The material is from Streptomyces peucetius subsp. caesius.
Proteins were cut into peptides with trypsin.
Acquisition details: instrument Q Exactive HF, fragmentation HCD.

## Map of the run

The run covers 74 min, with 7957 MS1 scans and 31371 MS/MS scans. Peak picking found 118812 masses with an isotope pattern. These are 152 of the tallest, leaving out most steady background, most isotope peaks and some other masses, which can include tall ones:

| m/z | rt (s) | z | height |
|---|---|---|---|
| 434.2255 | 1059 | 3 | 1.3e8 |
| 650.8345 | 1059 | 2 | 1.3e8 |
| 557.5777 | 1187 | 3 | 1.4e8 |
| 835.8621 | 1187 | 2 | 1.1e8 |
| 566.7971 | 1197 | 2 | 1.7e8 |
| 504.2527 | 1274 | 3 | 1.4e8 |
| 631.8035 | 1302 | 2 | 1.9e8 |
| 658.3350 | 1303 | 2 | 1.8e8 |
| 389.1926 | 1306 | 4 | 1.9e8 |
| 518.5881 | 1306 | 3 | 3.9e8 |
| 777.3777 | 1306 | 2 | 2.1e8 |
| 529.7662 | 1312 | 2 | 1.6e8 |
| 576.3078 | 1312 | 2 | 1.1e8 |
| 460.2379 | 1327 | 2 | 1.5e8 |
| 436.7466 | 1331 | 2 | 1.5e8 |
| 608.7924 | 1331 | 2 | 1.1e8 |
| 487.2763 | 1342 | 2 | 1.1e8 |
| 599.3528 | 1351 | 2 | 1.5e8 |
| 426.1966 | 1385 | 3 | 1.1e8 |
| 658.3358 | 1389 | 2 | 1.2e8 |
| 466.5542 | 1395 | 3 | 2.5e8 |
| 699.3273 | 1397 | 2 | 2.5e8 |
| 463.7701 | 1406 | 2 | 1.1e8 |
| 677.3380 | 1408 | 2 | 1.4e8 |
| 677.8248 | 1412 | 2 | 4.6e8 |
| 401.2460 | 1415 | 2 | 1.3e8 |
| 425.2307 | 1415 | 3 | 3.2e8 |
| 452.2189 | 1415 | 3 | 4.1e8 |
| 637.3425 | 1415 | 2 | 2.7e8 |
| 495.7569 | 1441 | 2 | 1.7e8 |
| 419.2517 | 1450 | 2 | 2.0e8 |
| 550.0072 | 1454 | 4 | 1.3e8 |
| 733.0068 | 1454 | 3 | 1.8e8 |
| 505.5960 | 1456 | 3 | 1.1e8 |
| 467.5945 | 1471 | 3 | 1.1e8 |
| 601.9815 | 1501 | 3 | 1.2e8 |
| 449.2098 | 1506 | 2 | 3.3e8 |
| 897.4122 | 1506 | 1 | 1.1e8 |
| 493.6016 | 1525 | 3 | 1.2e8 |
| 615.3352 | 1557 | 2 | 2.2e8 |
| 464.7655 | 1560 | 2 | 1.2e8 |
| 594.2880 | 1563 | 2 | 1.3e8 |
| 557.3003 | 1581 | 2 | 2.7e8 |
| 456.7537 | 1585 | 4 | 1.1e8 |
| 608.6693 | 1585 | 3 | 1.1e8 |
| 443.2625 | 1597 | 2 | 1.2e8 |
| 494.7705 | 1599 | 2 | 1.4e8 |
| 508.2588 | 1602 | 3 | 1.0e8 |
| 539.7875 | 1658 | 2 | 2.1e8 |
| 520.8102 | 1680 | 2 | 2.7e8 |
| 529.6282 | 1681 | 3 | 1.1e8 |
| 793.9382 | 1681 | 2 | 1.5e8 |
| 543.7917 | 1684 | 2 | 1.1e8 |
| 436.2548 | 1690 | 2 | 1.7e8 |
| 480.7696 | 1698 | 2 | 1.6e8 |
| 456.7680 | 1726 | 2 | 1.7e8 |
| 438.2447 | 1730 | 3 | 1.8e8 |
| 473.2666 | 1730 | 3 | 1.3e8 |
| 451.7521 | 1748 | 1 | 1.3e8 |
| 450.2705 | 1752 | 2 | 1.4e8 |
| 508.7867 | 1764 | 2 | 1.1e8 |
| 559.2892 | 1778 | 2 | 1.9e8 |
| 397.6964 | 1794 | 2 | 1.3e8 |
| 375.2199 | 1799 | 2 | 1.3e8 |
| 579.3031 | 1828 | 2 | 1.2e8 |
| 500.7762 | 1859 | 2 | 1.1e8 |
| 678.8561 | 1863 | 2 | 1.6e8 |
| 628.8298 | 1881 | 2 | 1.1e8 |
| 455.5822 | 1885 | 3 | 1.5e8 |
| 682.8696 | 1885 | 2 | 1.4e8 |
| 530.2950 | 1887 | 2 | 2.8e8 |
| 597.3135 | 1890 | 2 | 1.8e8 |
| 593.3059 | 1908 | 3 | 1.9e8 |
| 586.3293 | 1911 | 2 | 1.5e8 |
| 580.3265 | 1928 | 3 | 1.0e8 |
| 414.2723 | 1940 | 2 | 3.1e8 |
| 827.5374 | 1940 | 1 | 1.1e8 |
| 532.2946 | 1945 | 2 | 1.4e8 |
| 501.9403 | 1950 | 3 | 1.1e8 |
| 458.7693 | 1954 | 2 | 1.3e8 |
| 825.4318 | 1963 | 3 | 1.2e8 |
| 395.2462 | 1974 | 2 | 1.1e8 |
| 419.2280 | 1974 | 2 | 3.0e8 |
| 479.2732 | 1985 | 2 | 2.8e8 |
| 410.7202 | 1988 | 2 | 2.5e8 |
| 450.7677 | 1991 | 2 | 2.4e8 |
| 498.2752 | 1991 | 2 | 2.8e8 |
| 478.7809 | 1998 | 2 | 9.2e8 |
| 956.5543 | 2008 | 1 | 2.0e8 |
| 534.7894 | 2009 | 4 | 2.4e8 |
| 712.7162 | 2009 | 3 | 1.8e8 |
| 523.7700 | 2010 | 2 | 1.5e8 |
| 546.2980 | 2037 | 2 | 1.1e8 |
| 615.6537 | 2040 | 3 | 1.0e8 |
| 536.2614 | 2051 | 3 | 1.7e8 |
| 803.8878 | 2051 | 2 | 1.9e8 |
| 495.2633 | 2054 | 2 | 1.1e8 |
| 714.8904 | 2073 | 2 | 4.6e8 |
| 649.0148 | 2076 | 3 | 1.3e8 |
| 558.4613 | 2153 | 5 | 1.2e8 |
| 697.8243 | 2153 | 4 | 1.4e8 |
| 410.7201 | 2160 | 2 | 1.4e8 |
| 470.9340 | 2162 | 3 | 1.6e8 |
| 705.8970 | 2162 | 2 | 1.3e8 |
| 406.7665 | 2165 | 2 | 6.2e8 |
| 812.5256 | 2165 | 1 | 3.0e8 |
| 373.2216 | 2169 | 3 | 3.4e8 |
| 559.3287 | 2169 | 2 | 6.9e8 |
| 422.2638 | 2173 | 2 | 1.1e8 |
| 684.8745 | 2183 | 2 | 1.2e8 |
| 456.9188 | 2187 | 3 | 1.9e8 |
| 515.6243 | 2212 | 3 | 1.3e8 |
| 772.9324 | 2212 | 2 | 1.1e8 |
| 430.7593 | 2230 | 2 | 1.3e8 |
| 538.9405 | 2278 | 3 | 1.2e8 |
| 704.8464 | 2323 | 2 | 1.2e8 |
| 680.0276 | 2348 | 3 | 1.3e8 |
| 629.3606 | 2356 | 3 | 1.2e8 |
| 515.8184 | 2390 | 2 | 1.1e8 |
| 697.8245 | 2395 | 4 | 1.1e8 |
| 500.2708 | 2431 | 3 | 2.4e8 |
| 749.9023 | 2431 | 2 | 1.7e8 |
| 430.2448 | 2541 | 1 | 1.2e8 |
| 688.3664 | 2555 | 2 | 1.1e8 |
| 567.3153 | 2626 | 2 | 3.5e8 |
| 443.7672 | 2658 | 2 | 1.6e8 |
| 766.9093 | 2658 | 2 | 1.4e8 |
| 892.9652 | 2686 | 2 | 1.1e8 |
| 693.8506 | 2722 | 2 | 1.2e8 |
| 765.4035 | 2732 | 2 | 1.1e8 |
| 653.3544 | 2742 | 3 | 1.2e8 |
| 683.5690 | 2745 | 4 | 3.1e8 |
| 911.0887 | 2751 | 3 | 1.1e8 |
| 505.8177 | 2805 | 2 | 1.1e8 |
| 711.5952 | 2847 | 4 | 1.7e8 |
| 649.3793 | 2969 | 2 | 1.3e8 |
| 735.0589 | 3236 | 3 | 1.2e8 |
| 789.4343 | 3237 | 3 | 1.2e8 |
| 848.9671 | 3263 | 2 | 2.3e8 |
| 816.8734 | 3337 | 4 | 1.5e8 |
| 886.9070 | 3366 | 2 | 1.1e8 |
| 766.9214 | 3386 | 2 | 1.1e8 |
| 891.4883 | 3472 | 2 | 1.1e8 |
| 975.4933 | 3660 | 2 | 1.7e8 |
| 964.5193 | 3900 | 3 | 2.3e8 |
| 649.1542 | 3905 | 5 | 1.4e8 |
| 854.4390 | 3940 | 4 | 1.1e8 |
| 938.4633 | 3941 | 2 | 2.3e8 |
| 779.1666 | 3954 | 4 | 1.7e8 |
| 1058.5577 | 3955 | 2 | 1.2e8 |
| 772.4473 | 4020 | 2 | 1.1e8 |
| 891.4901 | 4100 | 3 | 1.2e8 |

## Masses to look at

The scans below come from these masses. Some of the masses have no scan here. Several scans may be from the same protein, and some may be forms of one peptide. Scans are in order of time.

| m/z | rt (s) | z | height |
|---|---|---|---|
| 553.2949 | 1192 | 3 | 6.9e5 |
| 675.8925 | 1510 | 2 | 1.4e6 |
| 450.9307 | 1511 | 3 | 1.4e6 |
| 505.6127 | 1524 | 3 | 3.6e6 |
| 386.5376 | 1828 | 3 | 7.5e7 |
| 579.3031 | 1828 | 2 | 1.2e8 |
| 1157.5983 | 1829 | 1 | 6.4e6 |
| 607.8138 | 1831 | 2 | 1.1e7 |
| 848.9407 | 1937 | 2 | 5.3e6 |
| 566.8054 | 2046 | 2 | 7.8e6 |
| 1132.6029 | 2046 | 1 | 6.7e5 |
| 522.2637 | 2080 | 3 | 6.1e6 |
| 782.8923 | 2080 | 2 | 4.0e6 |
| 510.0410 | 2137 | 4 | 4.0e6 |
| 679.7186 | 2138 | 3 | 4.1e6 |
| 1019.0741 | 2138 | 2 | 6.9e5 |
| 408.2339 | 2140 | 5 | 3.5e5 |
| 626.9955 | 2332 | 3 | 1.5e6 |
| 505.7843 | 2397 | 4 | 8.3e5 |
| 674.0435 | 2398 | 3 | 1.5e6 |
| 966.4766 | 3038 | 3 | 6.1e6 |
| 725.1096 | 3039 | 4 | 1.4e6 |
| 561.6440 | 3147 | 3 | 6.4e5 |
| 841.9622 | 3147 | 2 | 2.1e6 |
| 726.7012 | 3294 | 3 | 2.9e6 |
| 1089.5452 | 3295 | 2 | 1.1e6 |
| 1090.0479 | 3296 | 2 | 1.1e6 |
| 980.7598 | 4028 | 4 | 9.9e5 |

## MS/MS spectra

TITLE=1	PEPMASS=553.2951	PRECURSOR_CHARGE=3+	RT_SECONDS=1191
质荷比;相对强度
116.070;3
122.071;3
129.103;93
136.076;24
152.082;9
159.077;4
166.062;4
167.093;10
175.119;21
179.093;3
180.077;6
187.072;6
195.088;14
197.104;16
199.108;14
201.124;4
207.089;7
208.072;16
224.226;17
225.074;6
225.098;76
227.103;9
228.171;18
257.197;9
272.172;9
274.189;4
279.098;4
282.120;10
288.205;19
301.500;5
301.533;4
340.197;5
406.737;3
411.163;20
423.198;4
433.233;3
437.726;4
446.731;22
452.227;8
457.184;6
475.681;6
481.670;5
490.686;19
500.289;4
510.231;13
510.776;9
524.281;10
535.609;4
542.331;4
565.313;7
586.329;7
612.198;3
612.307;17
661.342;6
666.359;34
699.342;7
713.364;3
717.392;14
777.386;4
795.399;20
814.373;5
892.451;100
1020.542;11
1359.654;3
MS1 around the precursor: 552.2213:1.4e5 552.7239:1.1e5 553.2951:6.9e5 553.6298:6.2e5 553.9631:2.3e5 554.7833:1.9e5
Suggested sequence: no peptide assigned

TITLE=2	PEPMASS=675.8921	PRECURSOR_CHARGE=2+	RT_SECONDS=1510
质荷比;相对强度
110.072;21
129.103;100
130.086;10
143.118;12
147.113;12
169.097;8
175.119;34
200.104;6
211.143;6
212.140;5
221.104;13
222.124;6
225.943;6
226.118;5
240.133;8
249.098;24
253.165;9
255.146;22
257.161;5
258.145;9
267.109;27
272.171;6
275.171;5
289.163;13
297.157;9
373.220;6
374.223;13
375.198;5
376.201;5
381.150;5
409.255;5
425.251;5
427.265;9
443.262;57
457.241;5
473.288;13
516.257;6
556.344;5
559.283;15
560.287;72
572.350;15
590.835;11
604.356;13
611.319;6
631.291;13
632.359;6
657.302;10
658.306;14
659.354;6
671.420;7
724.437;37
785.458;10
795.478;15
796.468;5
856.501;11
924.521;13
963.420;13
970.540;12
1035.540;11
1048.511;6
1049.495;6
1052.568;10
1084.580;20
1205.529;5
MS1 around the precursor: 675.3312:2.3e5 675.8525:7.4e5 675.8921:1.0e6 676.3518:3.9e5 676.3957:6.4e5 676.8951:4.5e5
Suggested sequence: AVKQEAPALPAGAK
Confidence: 99%
Peaks accounted for: 129.10 [y(1)-18], 130.09 [y(1)-17], 143.12 [a(2)], 147.11 [y(1)], 200.10 [int. AGA], 226.12 [int. PAG], 240.13 [int. APA], 257.16 [y(3)-18], 258.15 [y(3)-17], 275.17 [y(3)], 297.16 [int. PAGA], 409.26 [b(4)-18], 427.27 [b(4)], 443.26 [y(5)], 457.24 [int. KQEA], 556.34 [y(6)], 590.84 [y(12)^2], 724.44 [y(8)], 795.48 [y(9)], 924.52 [y(10)], 1035.54 [y(11)-17], 1052.57 [y(11)]

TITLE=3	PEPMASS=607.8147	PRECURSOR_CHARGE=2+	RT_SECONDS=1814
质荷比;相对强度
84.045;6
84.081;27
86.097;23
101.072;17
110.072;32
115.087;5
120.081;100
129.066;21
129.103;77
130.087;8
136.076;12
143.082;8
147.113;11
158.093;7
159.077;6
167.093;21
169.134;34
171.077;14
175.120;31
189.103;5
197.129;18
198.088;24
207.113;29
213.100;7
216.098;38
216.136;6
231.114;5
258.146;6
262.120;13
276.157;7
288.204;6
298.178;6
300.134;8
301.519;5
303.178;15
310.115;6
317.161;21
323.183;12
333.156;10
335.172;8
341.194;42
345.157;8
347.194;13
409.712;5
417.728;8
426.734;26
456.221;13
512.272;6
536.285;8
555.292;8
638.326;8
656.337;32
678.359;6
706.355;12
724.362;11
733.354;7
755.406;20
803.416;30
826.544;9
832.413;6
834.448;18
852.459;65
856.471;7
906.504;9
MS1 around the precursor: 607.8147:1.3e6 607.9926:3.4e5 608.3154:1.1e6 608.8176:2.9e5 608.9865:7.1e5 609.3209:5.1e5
Suggested sequence: GASFPVTVDH(cam)K
Confidence: 75%
Competing matches: other 25%
Peaks accounted for: 84.08 [immonium K-17], 101.07 [a(2)], 110.07 [immonium H], 120.08 [immonium F], 129.07 [b(2)], 129.10 [y(1)-18], 130.09 [y(1)-17], 147.11 [y(1)], 159.08 [int. AS], 169.13 [int. PV-28], 197.13 [int. PV], 198.09 [b(3)-18], 216.10 [b(3)], 298.18 [int. PVT], 310.12 [int. DH(cam)], 323.18 [y(2)-18], 341.19 [y(2)], 345.16 [b(4)-18], 417.73 [y(7)-18^2], 426.73 [y(7)^2], 456.22 [y(3)], 512.27 [int. PVTVD], 555.29 [y(4)], 638.33 [y(5)-18], 656.34 [y(5)], 706.36 [int. PVTVDH(cam)], 755.41 [y(6)], 834.45 [y(7)-18], 852.46 [y(7)]

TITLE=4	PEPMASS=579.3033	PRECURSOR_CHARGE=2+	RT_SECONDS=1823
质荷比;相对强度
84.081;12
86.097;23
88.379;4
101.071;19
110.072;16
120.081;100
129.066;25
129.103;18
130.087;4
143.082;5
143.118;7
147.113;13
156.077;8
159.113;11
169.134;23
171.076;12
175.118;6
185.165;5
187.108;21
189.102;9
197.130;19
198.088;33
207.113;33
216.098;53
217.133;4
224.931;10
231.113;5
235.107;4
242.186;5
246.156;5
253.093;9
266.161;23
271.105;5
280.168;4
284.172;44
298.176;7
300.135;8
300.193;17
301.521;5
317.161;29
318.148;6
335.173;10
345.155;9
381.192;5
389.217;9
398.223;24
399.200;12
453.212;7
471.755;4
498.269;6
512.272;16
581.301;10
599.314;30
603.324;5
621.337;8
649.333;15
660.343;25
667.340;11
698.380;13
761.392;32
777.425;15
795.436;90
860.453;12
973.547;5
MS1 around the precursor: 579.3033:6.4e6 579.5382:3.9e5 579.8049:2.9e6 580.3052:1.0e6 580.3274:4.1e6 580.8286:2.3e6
Suggested sequence: GASFPVTVDHK
Confidence: 99%
Peaks accounted for: 84.08 [immonium K-17], 101.07 [a(2)], 110.07 [immonium H], 120.08 [immonium F], 129.07 [b(2)], 129.10 [y(1)-18], 130.09 [y(1)-17], 147.11 [y(1)], 169.13 [int. PV-28], 197.13 [int. PV], 198.09 [b(3)-18], 207.11 [int. SF-28], 216.10 [b(3)], 235.11 [int. SF], 253.09 [int. DH], 266.16 [y(2)-18], 280.17 [int. PVT-18], 284.17 [y(2)], 298.18 [int. PVT], 300.19 [int. VTV], 345.16 [b(4)-18], 381.19 [y(3)-18], 389.22 [y(7)-18^2], 398.22 [y(7)^2], 399.20 [y(3)], 453.21 [int. TVDH], 471.76 [y(8)^2], 498.27 [y(4)], 512.27 [int. PVTVD], 581.30 [y(5)-18], 599.31 [y(5)], 649.33 [int. PVTVDH], 660.34 [b(7)], 698.38 [y(6)], 777.43 [y(7)-18], 795.44 [y(7)]

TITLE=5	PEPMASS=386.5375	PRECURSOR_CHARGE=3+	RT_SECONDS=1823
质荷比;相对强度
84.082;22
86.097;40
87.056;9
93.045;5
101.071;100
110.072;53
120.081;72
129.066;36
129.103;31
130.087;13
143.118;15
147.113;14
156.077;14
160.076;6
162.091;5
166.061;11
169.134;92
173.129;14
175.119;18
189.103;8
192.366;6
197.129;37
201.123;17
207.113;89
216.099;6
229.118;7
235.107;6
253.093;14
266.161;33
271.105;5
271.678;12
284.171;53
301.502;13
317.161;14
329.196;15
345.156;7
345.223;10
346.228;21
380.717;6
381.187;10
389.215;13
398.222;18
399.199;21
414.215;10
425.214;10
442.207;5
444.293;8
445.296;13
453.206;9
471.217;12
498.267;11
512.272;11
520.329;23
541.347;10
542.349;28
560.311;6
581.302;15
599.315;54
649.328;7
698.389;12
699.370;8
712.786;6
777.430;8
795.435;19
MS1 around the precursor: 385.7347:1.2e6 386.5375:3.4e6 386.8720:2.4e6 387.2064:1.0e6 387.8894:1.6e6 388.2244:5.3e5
The same neutral mass as scan 4, at another charge and at about the same time. The peaks in common include that scan's y(1), y(2), y(3), y(4), y(5), y(6), y(7) and y(7)^2.
Suggested sequence: GASFPVTVDHK
Confidence: 99%
Peaks accounted for: 84.08 [immonium K-17], 101.07 [a(2)], 110.07 [immonium H], 120.08 [immonium F], 129.07 [b(2)], 129.10 [y(1)-18], 130.09 [y(1)-17], 147.11 [y(1)], 169.13 [int. PV-28], 173.13 [int. VT-28], 197.13 [int. PV], 201.12 [int. VT], 207.11 [int. SF-28], 216.10 [b(3)], 235.11 [int. SF], 253.09 [int. DH], 266.16 [y(2)-18], 284.17 [y(2)], 345.16 [b(4)-18], 381.19 [y(3)-18], 389.22 [y(7)-18^2], 398.22 [y(7)^2], 399.20 [y(3)], 442.21 [b(5)-18], 453.21 [int. TVDH], 498.27 [y(4)], 512.27 [int. PVTVD], 581.30 [y(5)-18], 599.32 [y(5)], 649.33 [int. PVTVDH], 698.39 [y(6)], 777.43 [y(7)-18], 795.44 [y(7)]

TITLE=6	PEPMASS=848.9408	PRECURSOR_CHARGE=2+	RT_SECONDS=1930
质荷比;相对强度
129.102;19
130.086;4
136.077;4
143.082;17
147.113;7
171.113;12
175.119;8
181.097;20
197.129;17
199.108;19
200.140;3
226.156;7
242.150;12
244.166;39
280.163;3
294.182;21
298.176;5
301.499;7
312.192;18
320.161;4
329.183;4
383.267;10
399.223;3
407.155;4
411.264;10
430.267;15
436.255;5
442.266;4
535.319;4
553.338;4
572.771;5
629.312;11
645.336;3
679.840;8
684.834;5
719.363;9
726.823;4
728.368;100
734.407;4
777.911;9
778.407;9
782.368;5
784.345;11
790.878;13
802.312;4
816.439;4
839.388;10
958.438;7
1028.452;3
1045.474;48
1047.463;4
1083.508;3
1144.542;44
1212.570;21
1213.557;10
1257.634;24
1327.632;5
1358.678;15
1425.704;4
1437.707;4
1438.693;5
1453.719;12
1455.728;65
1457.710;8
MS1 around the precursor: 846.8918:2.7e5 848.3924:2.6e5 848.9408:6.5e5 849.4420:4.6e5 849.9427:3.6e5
Suggested sequence: no confident match

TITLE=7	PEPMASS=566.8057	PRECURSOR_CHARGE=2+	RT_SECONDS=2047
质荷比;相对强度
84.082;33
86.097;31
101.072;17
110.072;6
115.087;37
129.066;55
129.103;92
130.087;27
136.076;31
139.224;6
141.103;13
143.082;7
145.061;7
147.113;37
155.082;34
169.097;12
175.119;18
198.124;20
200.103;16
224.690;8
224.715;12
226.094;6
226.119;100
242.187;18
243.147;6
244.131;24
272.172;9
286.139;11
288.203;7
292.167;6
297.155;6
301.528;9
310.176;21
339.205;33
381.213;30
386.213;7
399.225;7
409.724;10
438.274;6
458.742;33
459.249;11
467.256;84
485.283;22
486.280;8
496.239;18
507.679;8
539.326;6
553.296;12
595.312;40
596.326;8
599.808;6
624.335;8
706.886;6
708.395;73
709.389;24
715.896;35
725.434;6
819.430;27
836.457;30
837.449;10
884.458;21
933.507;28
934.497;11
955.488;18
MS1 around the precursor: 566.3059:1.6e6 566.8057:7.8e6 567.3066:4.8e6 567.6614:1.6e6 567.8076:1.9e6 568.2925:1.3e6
Suggested sequence: AGAPQIVDAYK
Confidence: 99%
Peaks accounted for: 84.08 [immonium K-17], 86.10 [immonium L/I], 101.07 [a(2)], 129.07 [b(2)], 129.10 [y(1)-18], 130.09 [y(1)-17], 136.08 [immonium Y], 141.10 [int. AP-28], 147.11 [y(1)], 169.10 [int. AP], 198.12 [int. PQ-28], 200.10 [b(3)], 226.12 [int. PQ], 286.14 [int. VDA], 292.17 [y(2)-18], 297.16 [b(4)], 310.18 [y(2)], 339.21 [int. PQI], 381.21 [y(3)], 399.23 [int. IVDA], 409.72 [y(7)-18^2], 438.27 [int. PQIV], 458.74 [y(8)-17^2], 467.26 [y(8)^2], 496.24 [y(4)], 553.30 [int. PQIVD], 595.31 [y(5)], 624.34 [int. PQIVDA], 708.40 [y(6)], 819.43 [y(7)-17], 836.46 [y(7)], 933.51 [y(8)]
Another precursor seems to contribute: SGVAALDKAGENVVNPR [z=3] - 145.06 [b(2)], 175.12 [y(1)], 244.13 [b(3)], 272.17 [y(2)], 386.21 [y(3)], 485.28 [y(4)], 884.46 [y(8)]

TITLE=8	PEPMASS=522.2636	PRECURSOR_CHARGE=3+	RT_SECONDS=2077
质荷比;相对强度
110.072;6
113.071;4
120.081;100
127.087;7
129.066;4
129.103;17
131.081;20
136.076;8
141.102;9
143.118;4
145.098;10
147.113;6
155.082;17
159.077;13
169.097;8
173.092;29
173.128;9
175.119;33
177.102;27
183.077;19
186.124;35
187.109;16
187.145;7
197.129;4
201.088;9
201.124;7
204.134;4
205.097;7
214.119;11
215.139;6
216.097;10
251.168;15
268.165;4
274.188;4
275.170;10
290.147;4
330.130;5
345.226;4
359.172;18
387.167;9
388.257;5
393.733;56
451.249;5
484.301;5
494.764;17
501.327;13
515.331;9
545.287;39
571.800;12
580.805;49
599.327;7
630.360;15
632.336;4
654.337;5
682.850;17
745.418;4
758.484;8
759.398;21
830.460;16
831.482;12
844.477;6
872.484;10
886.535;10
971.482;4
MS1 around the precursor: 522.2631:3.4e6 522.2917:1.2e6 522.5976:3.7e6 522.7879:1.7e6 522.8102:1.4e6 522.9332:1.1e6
Suggested sequence: EAGFATSDGLDAVRR
Confidence: 99%
Peaks accounted for: 120.08 [immonium F], 129.07 [int. AG], 173.09 [a(2)], 175.12 [y(1)], 177.10 [int. GF-28], 183.08 [b(2)-18], 201.09 [b(2)], 205.10 [int. GF], 251.17 [y(4)^2], 387.17 [b(4)-18], 393.73 [y(7)^2], 451.25 [y(8)^2], 484.30 [y(4)-17], 494.76 [y(9)^2], 501.33 [y(4)], 545.29 [y(10)^2], 571.80 [y(11)-18^2], 580.81 [y(11)^2], 599.33 [y(5)-17], 654.34 [y(12)^2], 682.85 [y(13)^2]

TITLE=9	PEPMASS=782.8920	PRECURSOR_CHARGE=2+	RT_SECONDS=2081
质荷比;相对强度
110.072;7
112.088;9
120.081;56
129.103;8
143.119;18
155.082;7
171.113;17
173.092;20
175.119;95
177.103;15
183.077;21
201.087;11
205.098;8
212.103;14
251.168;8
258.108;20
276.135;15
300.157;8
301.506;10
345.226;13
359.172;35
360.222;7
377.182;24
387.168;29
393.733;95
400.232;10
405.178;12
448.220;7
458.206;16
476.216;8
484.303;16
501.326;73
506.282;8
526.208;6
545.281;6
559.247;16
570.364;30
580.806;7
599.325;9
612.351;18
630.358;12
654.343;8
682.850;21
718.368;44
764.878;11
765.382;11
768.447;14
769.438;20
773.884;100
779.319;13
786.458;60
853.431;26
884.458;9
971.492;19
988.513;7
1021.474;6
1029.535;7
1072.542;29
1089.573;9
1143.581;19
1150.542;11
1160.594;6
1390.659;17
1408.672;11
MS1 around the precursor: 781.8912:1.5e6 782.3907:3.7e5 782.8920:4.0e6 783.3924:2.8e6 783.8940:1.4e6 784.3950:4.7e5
Same neutral mass as scan 8, at another charge and at about the same time. Shared peaks include scan 8's b(2), y(1), y(4), y(7)^2, y(10)^2, y(11)^2, y(12)^2 and y(13)^2.
Suggested sequence: EAGFATSDGLDAVRR
Confidence: 99%
Peaks accounted for: 112.09 [immonium R-17], 120.08 [immonium F], 143.12 [int. GL-28], 171.11 [int. GL], 173.09 [a(2)], 175.12 [y(1)], 177.10 [int. GF-28], 183.08 [b(2)-18], 201.09 [b(2)], 205.10 [int. GF], 258.11 [b(3)], 276.14 [int. AGF], 300.16 [int. LDA], 377.18 [a(4)], 387.17 [b(4)-18], 393.73 [y(7)^2], 405.18 [b(4)], 448.22 [a(5)], 458.21 [b(5)-18], 476.22 [b(5)], 484.30 [y(4)-17], 501.33 [y(4)], 545.28 [y(10)^2], 559.25 [b(6)-18], 580.81 [y(11)^2], 599.33 [y(5)-17], 654.34 [y(12)^2], 682.85 [y(13)^2], 718.37 [y(14)^2], 768.45 [y(7)-18], 769.44 [y(7)-17], 773.88 [parent-18^2], 779.32 [b(8)], 786.46 [y(7)], 884.46 [y(8)-17], 971.49 [y(9)-17], 988.51 [y(9)], 1072.54 [y(10)-17], 1089.57 [y(10)], 1143.58 [y(11)-17], 1160.59 [y(11)], 1390.66 [b(14)]

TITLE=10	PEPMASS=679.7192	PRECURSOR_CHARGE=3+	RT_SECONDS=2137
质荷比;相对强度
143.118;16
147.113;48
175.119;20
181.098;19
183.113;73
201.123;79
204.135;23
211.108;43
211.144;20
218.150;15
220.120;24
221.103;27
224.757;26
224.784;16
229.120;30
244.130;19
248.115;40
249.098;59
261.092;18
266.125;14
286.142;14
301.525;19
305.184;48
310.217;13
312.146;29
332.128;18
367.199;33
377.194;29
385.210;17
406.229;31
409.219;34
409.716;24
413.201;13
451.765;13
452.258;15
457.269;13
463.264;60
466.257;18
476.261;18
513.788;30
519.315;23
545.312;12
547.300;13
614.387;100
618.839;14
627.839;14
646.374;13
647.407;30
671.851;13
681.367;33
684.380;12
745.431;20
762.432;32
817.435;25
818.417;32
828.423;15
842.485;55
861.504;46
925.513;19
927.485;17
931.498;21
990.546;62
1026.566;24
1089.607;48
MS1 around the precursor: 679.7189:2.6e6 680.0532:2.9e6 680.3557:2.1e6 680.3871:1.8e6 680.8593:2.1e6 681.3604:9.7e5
Suggested sequence: QHKVAVGDIVEVDKISTAK
Confidence: 99%
Peaks accounted for: 147.11 [y(1)], 201.12 [y(2)-17], 218.15 [y(2)], 229.12 [int. DI], 244.13 [int. DK], 248.12 [b(2)-18], 249.10 [b(2)-17], 266.13 [b(2)], 286.14 [int. GDI], 377.19 [b(3)-17], 385.21 [int. VGDI], 406.23 [y(4)], 409.22 [b(8)-18^2], 409.72 [b(8)-17^2], 466.26 [b(9)-17^2], 476.26 [b(4)-17], 519.32 [y(5)], 545.31 [y(10)^2], 547.30 [b(5)-17], 647.41 [y(6)], 762.43 [y(7)], 817.44 [b(8)-18], 818.42 [b(8)-17], 861.50 [y(8)], 931.50 [b(9)-17], 990.55 [y(9)], 1089.61 [y(10)]

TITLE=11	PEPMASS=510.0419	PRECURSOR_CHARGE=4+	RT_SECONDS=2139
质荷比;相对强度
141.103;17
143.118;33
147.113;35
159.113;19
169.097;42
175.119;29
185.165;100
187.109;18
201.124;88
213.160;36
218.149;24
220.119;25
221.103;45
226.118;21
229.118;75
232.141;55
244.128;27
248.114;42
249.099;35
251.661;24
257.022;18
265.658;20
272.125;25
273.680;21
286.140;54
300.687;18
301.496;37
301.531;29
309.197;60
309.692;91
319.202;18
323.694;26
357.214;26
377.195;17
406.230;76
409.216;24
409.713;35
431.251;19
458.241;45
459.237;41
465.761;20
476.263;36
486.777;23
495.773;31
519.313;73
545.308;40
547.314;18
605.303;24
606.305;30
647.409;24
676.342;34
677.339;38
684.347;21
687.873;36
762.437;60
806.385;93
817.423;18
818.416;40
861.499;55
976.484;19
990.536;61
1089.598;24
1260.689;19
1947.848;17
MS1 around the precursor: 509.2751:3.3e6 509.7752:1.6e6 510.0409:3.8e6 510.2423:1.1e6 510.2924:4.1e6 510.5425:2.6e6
The same neutral mass as scan 10, in a different charge state and at about the same time. Shared peaks include scan 10's y(4), y(5), y(6), y(7), y(8), y(9), y(10) and y(10)^2.
Suggested sequence: QHKVAVGDIVEVDKISTAK
Confidence: 99%
Peaks accounted for: 147.11 [y(1)], 185.17 [int. IV-28], 201.12 [y(2)-17], 213.16 [int. IV], 218.15 [y(2)], 229.12 [int. DI], 244.13 [int. DK], 248.11 [b(2)-18], 249.10 [b(2)-17], 272.13 [int. VGD], 286.14 [int. GDI], 319.20 [y(3)], 357.21 [int. DKI], 377.20 [b(3)-17], 406.23 [y(4)], 409.22 [b(8)-18^2], 409.71 [b(8)-17^2], 431.25 [y(8)^2], 465.76 [b(9)-18^2], 476.26 [b(4)-17], 486.78 [y(9)-18^2], 495.77 [y(9)^2], 519.31 [y(5)], 545.31 [y(10)^2], 647.41 [y(6)], 687.87 [y(13)^2], 762.44 [y(7)], 817.42 [b(8)-18], 818.42 [b(8)-17], 861.50 [y(8)], 990.54 [y(9)], 1089.60 [y(10)]

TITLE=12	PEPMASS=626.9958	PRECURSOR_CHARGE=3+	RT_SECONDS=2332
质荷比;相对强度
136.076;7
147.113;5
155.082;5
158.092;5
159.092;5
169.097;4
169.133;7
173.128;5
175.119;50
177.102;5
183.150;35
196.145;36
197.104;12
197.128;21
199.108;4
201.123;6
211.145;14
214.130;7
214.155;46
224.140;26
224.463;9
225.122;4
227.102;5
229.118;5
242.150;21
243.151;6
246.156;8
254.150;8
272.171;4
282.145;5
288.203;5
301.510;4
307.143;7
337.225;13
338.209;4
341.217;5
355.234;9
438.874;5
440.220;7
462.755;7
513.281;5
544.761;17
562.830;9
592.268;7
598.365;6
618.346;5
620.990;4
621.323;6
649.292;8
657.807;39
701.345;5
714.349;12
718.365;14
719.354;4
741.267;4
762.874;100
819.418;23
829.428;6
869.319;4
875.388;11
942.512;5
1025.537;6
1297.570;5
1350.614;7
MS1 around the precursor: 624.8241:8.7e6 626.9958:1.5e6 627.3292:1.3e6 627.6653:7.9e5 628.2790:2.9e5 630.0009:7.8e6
Suggested sequence: QILPLPEGRPGESSGADR
Confidence: 90%
Peaks accounted for: 155.08 [int. PG], 158.09 [y(1)-17], 175.12 [y(1)], 183.15 [int. LP-28], 199.11 [int. PE-28], 211.15 [int. LP], 214.13 [int. GR], 214.16 [a(2)], 224.14 [b(2)-18], 225.12 [b(2)-17], 227.10 [int. PE], 242.15 [b(2)], 337.23 [b(3)-18], 338.21 [b(3)-17], 355.23 [b(3)], 544.76 [y(11)^2], 592.27 [y(6)], 620.99 [parent-18^3], 621.32 [parent-17^3], 649.29 [y(13)-17^2], 657.81 [y(13)^2], 714.35 [y(14)^2], 762.87 [y(15)^2], 819.42 [y(16)^2], 875.39 [y(9)], 1297.57 [y(13)-17]

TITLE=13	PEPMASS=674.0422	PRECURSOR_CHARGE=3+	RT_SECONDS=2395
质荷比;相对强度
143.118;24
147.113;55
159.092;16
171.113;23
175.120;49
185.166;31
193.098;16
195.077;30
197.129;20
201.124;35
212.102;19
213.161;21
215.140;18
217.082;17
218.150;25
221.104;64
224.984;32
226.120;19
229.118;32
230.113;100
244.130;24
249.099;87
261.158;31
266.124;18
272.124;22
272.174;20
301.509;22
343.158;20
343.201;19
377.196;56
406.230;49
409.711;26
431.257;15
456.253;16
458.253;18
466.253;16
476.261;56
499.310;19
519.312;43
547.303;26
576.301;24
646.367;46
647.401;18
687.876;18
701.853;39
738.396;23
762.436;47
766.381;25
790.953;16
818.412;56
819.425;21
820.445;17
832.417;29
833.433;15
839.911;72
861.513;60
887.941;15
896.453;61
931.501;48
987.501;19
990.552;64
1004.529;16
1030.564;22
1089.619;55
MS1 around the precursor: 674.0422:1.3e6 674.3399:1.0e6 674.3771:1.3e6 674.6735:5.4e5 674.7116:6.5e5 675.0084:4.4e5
Compared with scan 10, the neutral mass is about 17.03 Da lighter. Recurring here: scan 10's y(2), y(4), y(5), y(6), y(7), y(8), y(9) and y(10). Moved by the same mass: that scan's b(2) to 249.10.
Suggested sequence: (pyro)-QHKVAVGDIVEVDKISTAK
Confidence: 99%
Peaks accounted for: 143.12 [int. VA-28], 147.11 [y(1)], 171.11 [int. VA], 185.17 [int. IV-28], 201.12 [y(2)-17], 213.16 [int. IV], 218.15 [y(2)], 221.10 [a(2)], 229.12 [int. DI], 244.13 [int. DK], 249.10 [b(2)], 272.12 [int. VGD], 343.20 [int. VDK], 377.20 [b(3)], 406.23 [y(4)], 409.71 [b(8)^2], 431.26 [y(8)^2], 458.25 [b(4)-18], 466.25 [b(9)^2], 476.26 [b(4)], 519.31 [y(5)], 547.30 [b(5)], 646.37 [b(6)], 647.40 [y(6)], 687.88 [y(13)^2], 762.44 [y(7)], 818.41 [b(8)], 861.51 [y(8)], 931.50 [b(9)], 990.55 [y(9)], 1030.56 [b(10)], 1089.62 [y(10)]

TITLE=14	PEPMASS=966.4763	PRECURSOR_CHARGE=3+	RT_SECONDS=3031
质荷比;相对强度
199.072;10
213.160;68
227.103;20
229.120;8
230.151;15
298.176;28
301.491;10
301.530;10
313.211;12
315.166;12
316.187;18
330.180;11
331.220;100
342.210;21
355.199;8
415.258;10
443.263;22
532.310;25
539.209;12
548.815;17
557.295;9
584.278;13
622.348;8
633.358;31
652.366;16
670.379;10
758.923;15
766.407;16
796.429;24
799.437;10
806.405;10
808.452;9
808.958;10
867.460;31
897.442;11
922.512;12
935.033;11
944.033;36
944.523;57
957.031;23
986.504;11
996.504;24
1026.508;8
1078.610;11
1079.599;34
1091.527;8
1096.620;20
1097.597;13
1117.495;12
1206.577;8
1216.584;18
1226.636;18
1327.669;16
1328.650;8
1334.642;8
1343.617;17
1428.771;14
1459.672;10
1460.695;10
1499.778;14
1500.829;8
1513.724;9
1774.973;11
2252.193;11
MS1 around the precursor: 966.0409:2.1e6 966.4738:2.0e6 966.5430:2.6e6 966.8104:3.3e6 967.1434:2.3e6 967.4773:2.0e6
Suggested sequence: IVESGGPELADKLENEGYEAYTKGGVTA
Confidence: 90%
Peaks accounted for: 213.16 [b(2)], 315.17 [int. ADK], 532.31 [y(6)], 633.36 [y(7)], 796.43 [y(8)], 867.46 [y(9)], 996.50 [y(10)], 1206.58 [y(23)^2], 1216.58 [y(12)], 1459.67 [y(14)]

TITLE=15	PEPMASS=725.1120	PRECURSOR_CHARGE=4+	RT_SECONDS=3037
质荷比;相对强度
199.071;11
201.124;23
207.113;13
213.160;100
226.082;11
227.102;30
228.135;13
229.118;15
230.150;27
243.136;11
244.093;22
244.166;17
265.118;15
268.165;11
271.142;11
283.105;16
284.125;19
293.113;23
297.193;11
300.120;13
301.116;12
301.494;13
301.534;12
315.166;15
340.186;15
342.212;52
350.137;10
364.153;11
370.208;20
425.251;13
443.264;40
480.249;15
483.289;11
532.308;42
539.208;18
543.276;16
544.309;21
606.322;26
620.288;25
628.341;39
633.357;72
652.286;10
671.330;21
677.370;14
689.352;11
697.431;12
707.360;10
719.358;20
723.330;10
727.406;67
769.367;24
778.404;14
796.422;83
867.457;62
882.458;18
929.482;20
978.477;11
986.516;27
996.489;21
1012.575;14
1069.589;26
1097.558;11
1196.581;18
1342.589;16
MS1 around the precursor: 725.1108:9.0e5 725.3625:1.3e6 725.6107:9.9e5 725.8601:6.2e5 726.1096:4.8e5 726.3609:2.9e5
The same neutral mass as scan 14, in a different charge state and at about the same time. Shared peaks include scan 14's b(2), y(6), y(7), y(8), y(9) and y(10).
Suggested sequence: IVESGGPELADKLENEGYEAYTKGGVTA
Confidence: 90%
Peaks accounted for: 213.16 [b(2)], 283.11 [int. NEG-18], 284.13 [int. GPE], 301.12 [int. NEG], 315.17 [int. ADK], 340.19 [int. PEL], 342.21 [int. KGGV], 350.14 [int. EGY], 364.15 [int. YEA], 532.31 [y(6)], 543.28 [b(6)], 633.36 [y(7)], 769.37 [b(8)], 778.40 [y(8)-18], 796.42 [y(8)], 867.46 [y(9)], 882.46 [b(9)], 978.48 [y(10)-18], 996.49 [y(10)]

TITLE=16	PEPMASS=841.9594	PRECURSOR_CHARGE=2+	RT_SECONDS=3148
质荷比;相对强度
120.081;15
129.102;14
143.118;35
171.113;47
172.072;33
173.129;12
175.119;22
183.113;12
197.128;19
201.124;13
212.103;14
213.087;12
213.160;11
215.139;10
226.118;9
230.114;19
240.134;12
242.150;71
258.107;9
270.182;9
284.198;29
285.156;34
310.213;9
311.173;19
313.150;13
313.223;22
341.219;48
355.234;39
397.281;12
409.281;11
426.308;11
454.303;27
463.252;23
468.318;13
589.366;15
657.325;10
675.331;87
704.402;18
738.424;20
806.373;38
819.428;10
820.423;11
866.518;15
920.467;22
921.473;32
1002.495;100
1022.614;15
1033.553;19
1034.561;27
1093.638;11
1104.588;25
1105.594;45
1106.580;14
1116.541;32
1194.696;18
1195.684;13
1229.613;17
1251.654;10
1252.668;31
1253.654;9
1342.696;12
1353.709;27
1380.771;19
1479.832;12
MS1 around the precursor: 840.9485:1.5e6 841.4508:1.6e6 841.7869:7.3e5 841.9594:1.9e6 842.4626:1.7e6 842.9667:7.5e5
Suggested sequence: AVAVLLNPVMPDTSQK
Confidence: 90%
Peaks accounted for: 129.10 [y(1)-18], 143.12 [a(2)], 171.11 [b(2)], 242.15 [b(3)], 270.18 [int. VAV], 284.20 [int. AVL], 311.17 [int. NPV], 313.22 [a(4)], 341.22 [b(4)], 397.28 [int. AVLL], 426.31 [a(5)], 454.30 [b(5)], 463.25 [y(4)], 657.33 [y(6)-18], 675.33 [y(6)], 806.37 [y(7)], 1002.50 [y(9)], 1116.54 [y(10)], 1229.61 [y(11)], 1342.70 [y(12)]
Another precursor seems to contribute: NGLEVDSNTIVWTAGVKPNPALAR [z=3] - 172.07 [b(2)], 175.12 [y(1)], 285.16 [b(3)], 738.42 [y(7)], 866.52 [y(8)], 1022.61 [y(10)], 1194.70 [y(12)], 1380.77 [y(13)]

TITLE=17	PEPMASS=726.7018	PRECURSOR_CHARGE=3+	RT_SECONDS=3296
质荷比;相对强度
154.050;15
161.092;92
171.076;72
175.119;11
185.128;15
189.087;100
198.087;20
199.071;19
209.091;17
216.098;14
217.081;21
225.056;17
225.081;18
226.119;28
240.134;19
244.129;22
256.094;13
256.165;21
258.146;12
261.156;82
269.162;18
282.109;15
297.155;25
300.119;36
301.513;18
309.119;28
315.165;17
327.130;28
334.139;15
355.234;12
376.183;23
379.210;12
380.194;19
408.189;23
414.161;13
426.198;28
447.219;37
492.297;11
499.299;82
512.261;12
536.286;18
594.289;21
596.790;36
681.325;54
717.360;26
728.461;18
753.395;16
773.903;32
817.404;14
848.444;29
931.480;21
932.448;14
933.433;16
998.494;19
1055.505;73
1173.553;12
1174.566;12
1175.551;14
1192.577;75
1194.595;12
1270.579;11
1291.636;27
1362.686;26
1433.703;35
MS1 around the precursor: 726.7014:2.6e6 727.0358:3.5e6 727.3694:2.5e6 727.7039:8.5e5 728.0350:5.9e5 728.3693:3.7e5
Suggested sequence: TSEGGTVIAAVHGGFISFADNK
Confidence: 99%
Peaks accounted for: 161.09 [a(2)], 171.08 [b(2)-18], 185.13 [int. IA], 189.09 [b(2)], 198.09 [int. GGT-18], 199.07 [int. SE-18], 216.10 [int. GGT], 217.08 [int. SE], 240.13 [int. GTV-18], 244.13 [y(2)-17], 256.17 [int. IAA], 258.15 [int. GTV], 261.16 [y(2)], 300.12 [b(3)-18], 315.17 [int. GGTV], 334.14 [int. FAD], 355.23 [int. VIAA], 376.18 [y(3)], 379.21 [int. AAVH], 414.16 [b(5)-18], 447.22 [y(4)], 594.29 [y(5)], 596.79 [y(11)^2], 681.33 [y(6)], 717.36 [y(14)^2], 773.90 [y(15)^2], 998.49 [y(9)], 1055.51 [y(10)], 1174.57 [y(11)-18], 1175.55 [y(11)-17], 1192.58 [y(11)], 1291.64 [y(12)], 1362.69 [y(13)], 1433.70 [y(14)]

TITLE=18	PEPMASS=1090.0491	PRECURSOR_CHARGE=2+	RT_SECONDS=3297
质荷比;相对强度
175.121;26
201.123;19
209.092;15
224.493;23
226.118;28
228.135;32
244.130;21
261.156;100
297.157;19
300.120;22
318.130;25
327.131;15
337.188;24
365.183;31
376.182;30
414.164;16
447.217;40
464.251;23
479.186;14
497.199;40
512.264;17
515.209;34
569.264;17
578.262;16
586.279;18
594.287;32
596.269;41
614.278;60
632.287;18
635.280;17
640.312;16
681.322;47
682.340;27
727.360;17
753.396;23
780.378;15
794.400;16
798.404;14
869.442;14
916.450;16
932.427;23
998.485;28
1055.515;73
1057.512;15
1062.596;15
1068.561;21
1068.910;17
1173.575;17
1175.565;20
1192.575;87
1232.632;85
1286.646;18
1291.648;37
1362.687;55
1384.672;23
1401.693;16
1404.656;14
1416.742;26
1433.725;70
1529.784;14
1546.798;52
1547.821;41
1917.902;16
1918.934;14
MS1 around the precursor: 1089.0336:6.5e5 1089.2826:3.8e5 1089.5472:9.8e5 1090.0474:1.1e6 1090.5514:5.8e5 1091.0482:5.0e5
Suggested sequence: TSEGGTVIAAVHGGFISFADNK via the M+1 peak
Confidence: 99%
Peaks accounted for: 201.12 [int. TV], 244.13 [y(2)-17], 261.16 [y(2)], 300.12 [b(3)-18], 318.13 [b(3)], 376.18 [y(3)], 414.16 [b(5)-18], 447.22 [y(4)], 515.21 [b(6)-18], 594.29 [y(5)], 614.28 [b(7)-18], 632.29 [b(7)], 681.32 [y(6)], 727.36 [b(8)-18], 794.40 [y(7)], 798.40 [b(9)-18], 869.44 [b(10)-18], 998.49 [y(9)], 1055.52 [y(10)], 1175.57 [y(11)-17], 1192.58 [y(11)], 1291.65 [y(12)], 1362.69 [y(13)], 1384.67 [b(15)], 1433.73 [y(14)], 1529.78 [y(15)-17], 1546.80 [y(15)], 1917.90 [b(20)]

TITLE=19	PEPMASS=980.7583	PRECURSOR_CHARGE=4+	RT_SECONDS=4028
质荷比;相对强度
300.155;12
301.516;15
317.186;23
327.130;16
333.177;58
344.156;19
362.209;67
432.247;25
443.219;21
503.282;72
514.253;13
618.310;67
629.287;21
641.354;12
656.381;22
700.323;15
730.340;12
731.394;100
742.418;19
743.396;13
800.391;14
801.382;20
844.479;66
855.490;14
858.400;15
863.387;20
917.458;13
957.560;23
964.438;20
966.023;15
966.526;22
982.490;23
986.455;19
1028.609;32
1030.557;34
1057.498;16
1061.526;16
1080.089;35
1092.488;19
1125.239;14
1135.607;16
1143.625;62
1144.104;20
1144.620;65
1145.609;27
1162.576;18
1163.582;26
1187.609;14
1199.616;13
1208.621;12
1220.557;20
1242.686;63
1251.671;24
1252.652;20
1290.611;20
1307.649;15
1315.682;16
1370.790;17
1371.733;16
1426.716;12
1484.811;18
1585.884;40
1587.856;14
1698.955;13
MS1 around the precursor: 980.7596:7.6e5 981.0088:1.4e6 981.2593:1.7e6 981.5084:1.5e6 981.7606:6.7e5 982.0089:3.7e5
Suggested sequence: VVYAN(deam)AKQDATQQSQQVETMITNKVDALILDAVDAK
Confidence: 80%
Competing matches: VVYANAKQ(deam)DATQQSQQVETMITNKVDALILDAVDAK 5%; other 15%
The peaks do not settle the modification site.
Peaks accounted for (first sequence): 300.16 [int. DAL], 333.18 [y(3)], 344.16 [int. QQS], 362.21 [b(3)], 432.25 [y(4)], 503.28 [y(5)], 618.31 [y(6)], 731.39 [y(7)], 844.48 [y(8)], 957.56 [y(9)], 966.02 [y(18)^2], 966.53 [y(18)^2 13C], 986.46 [b(18)-18^2], 1028.61 [y(10)], 1030.56 [y(19)^2], 1061.53 [b(10)], 1080.09 [y(20)^2], 1135.61 [y(21)-17^2], 1143.63 [y(11)], 1144.10 [y(21)^2], 1144.62 [y(11) 13C], 1162.58 [b(11)], 1163.58 [b(32)^3], 1199.62 [y(22)-17^2], 1242.69 [y(12)], 1251.67 [y(23)^2], 1290.61 [b(12)], 1315.68 [y(24)^2], 1370.79 [y(13)], 1484.81 [y(14)], 1585.88 [y(15)], 1698.96 [y(16)]

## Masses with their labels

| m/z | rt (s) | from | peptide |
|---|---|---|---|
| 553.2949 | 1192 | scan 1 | not assigned |
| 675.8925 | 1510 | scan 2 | AVKQEAPALPAGAK |
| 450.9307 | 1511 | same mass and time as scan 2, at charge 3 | AVKQEAPALPAGAK |
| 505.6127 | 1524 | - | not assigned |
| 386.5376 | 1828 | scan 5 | GASFPVTVDHK |
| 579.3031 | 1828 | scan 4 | GASFPVTVDHK |
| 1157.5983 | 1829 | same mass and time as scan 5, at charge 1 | GASFPVTVDHK |
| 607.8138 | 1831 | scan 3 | GASFPVTVDH(cam)K (uncertain) |
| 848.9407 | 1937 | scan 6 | not assigned |
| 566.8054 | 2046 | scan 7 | AGAPQIVDAYK |
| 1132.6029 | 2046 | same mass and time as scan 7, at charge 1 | AGAPQIVDAYK |
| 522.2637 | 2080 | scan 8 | EAGFATSDGLDAVRR |
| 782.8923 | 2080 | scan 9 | EAGFATSDGLDAVRR |
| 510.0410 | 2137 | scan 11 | QHKVAVGDIVEVDKISTAK |
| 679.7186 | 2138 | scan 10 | QHKVAVGDIVEVDKISTAK |
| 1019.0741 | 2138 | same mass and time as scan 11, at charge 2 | QHKVAVGDIVEVDKISTAK |
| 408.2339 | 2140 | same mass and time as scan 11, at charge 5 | QHKVAVGDIVEVDKISTAK |
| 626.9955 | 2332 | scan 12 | QILPLPEGRPGESSGADR |
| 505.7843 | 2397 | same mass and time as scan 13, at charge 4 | (pyro)-QHKVAVGDIVEVDKISTAK |
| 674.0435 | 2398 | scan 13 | (pyro)-QHKVAVGDIVEVDKISTAK |
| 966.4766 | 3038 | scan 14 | IVESGGPELADKLENEGYEAYTKGGVTA |
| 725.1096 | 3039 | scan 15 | IVESGGPELADKLENEGYEAYTKGGVTA |
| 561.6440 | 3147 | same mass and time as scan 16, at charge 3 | AVAVLLNPVMPDTSQK |
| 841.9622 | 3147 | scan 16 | AVAVLLNPVMPDTSQK |
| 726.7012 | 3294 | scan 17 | TSEGGTVIAAVHGGFISFADNK |
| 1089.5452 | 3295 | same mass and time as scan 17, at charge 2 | TSEGGTVIAAVHGGFISFADNK |
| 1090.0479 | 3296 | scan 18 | TSEGGTVIAAVHGGFISFADNK via the M+1 peak |
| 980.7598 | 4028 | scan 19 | VVYAN(deam)AKQDATQQSQQVETMITNKVDALILDAVDAK (site uncertain) |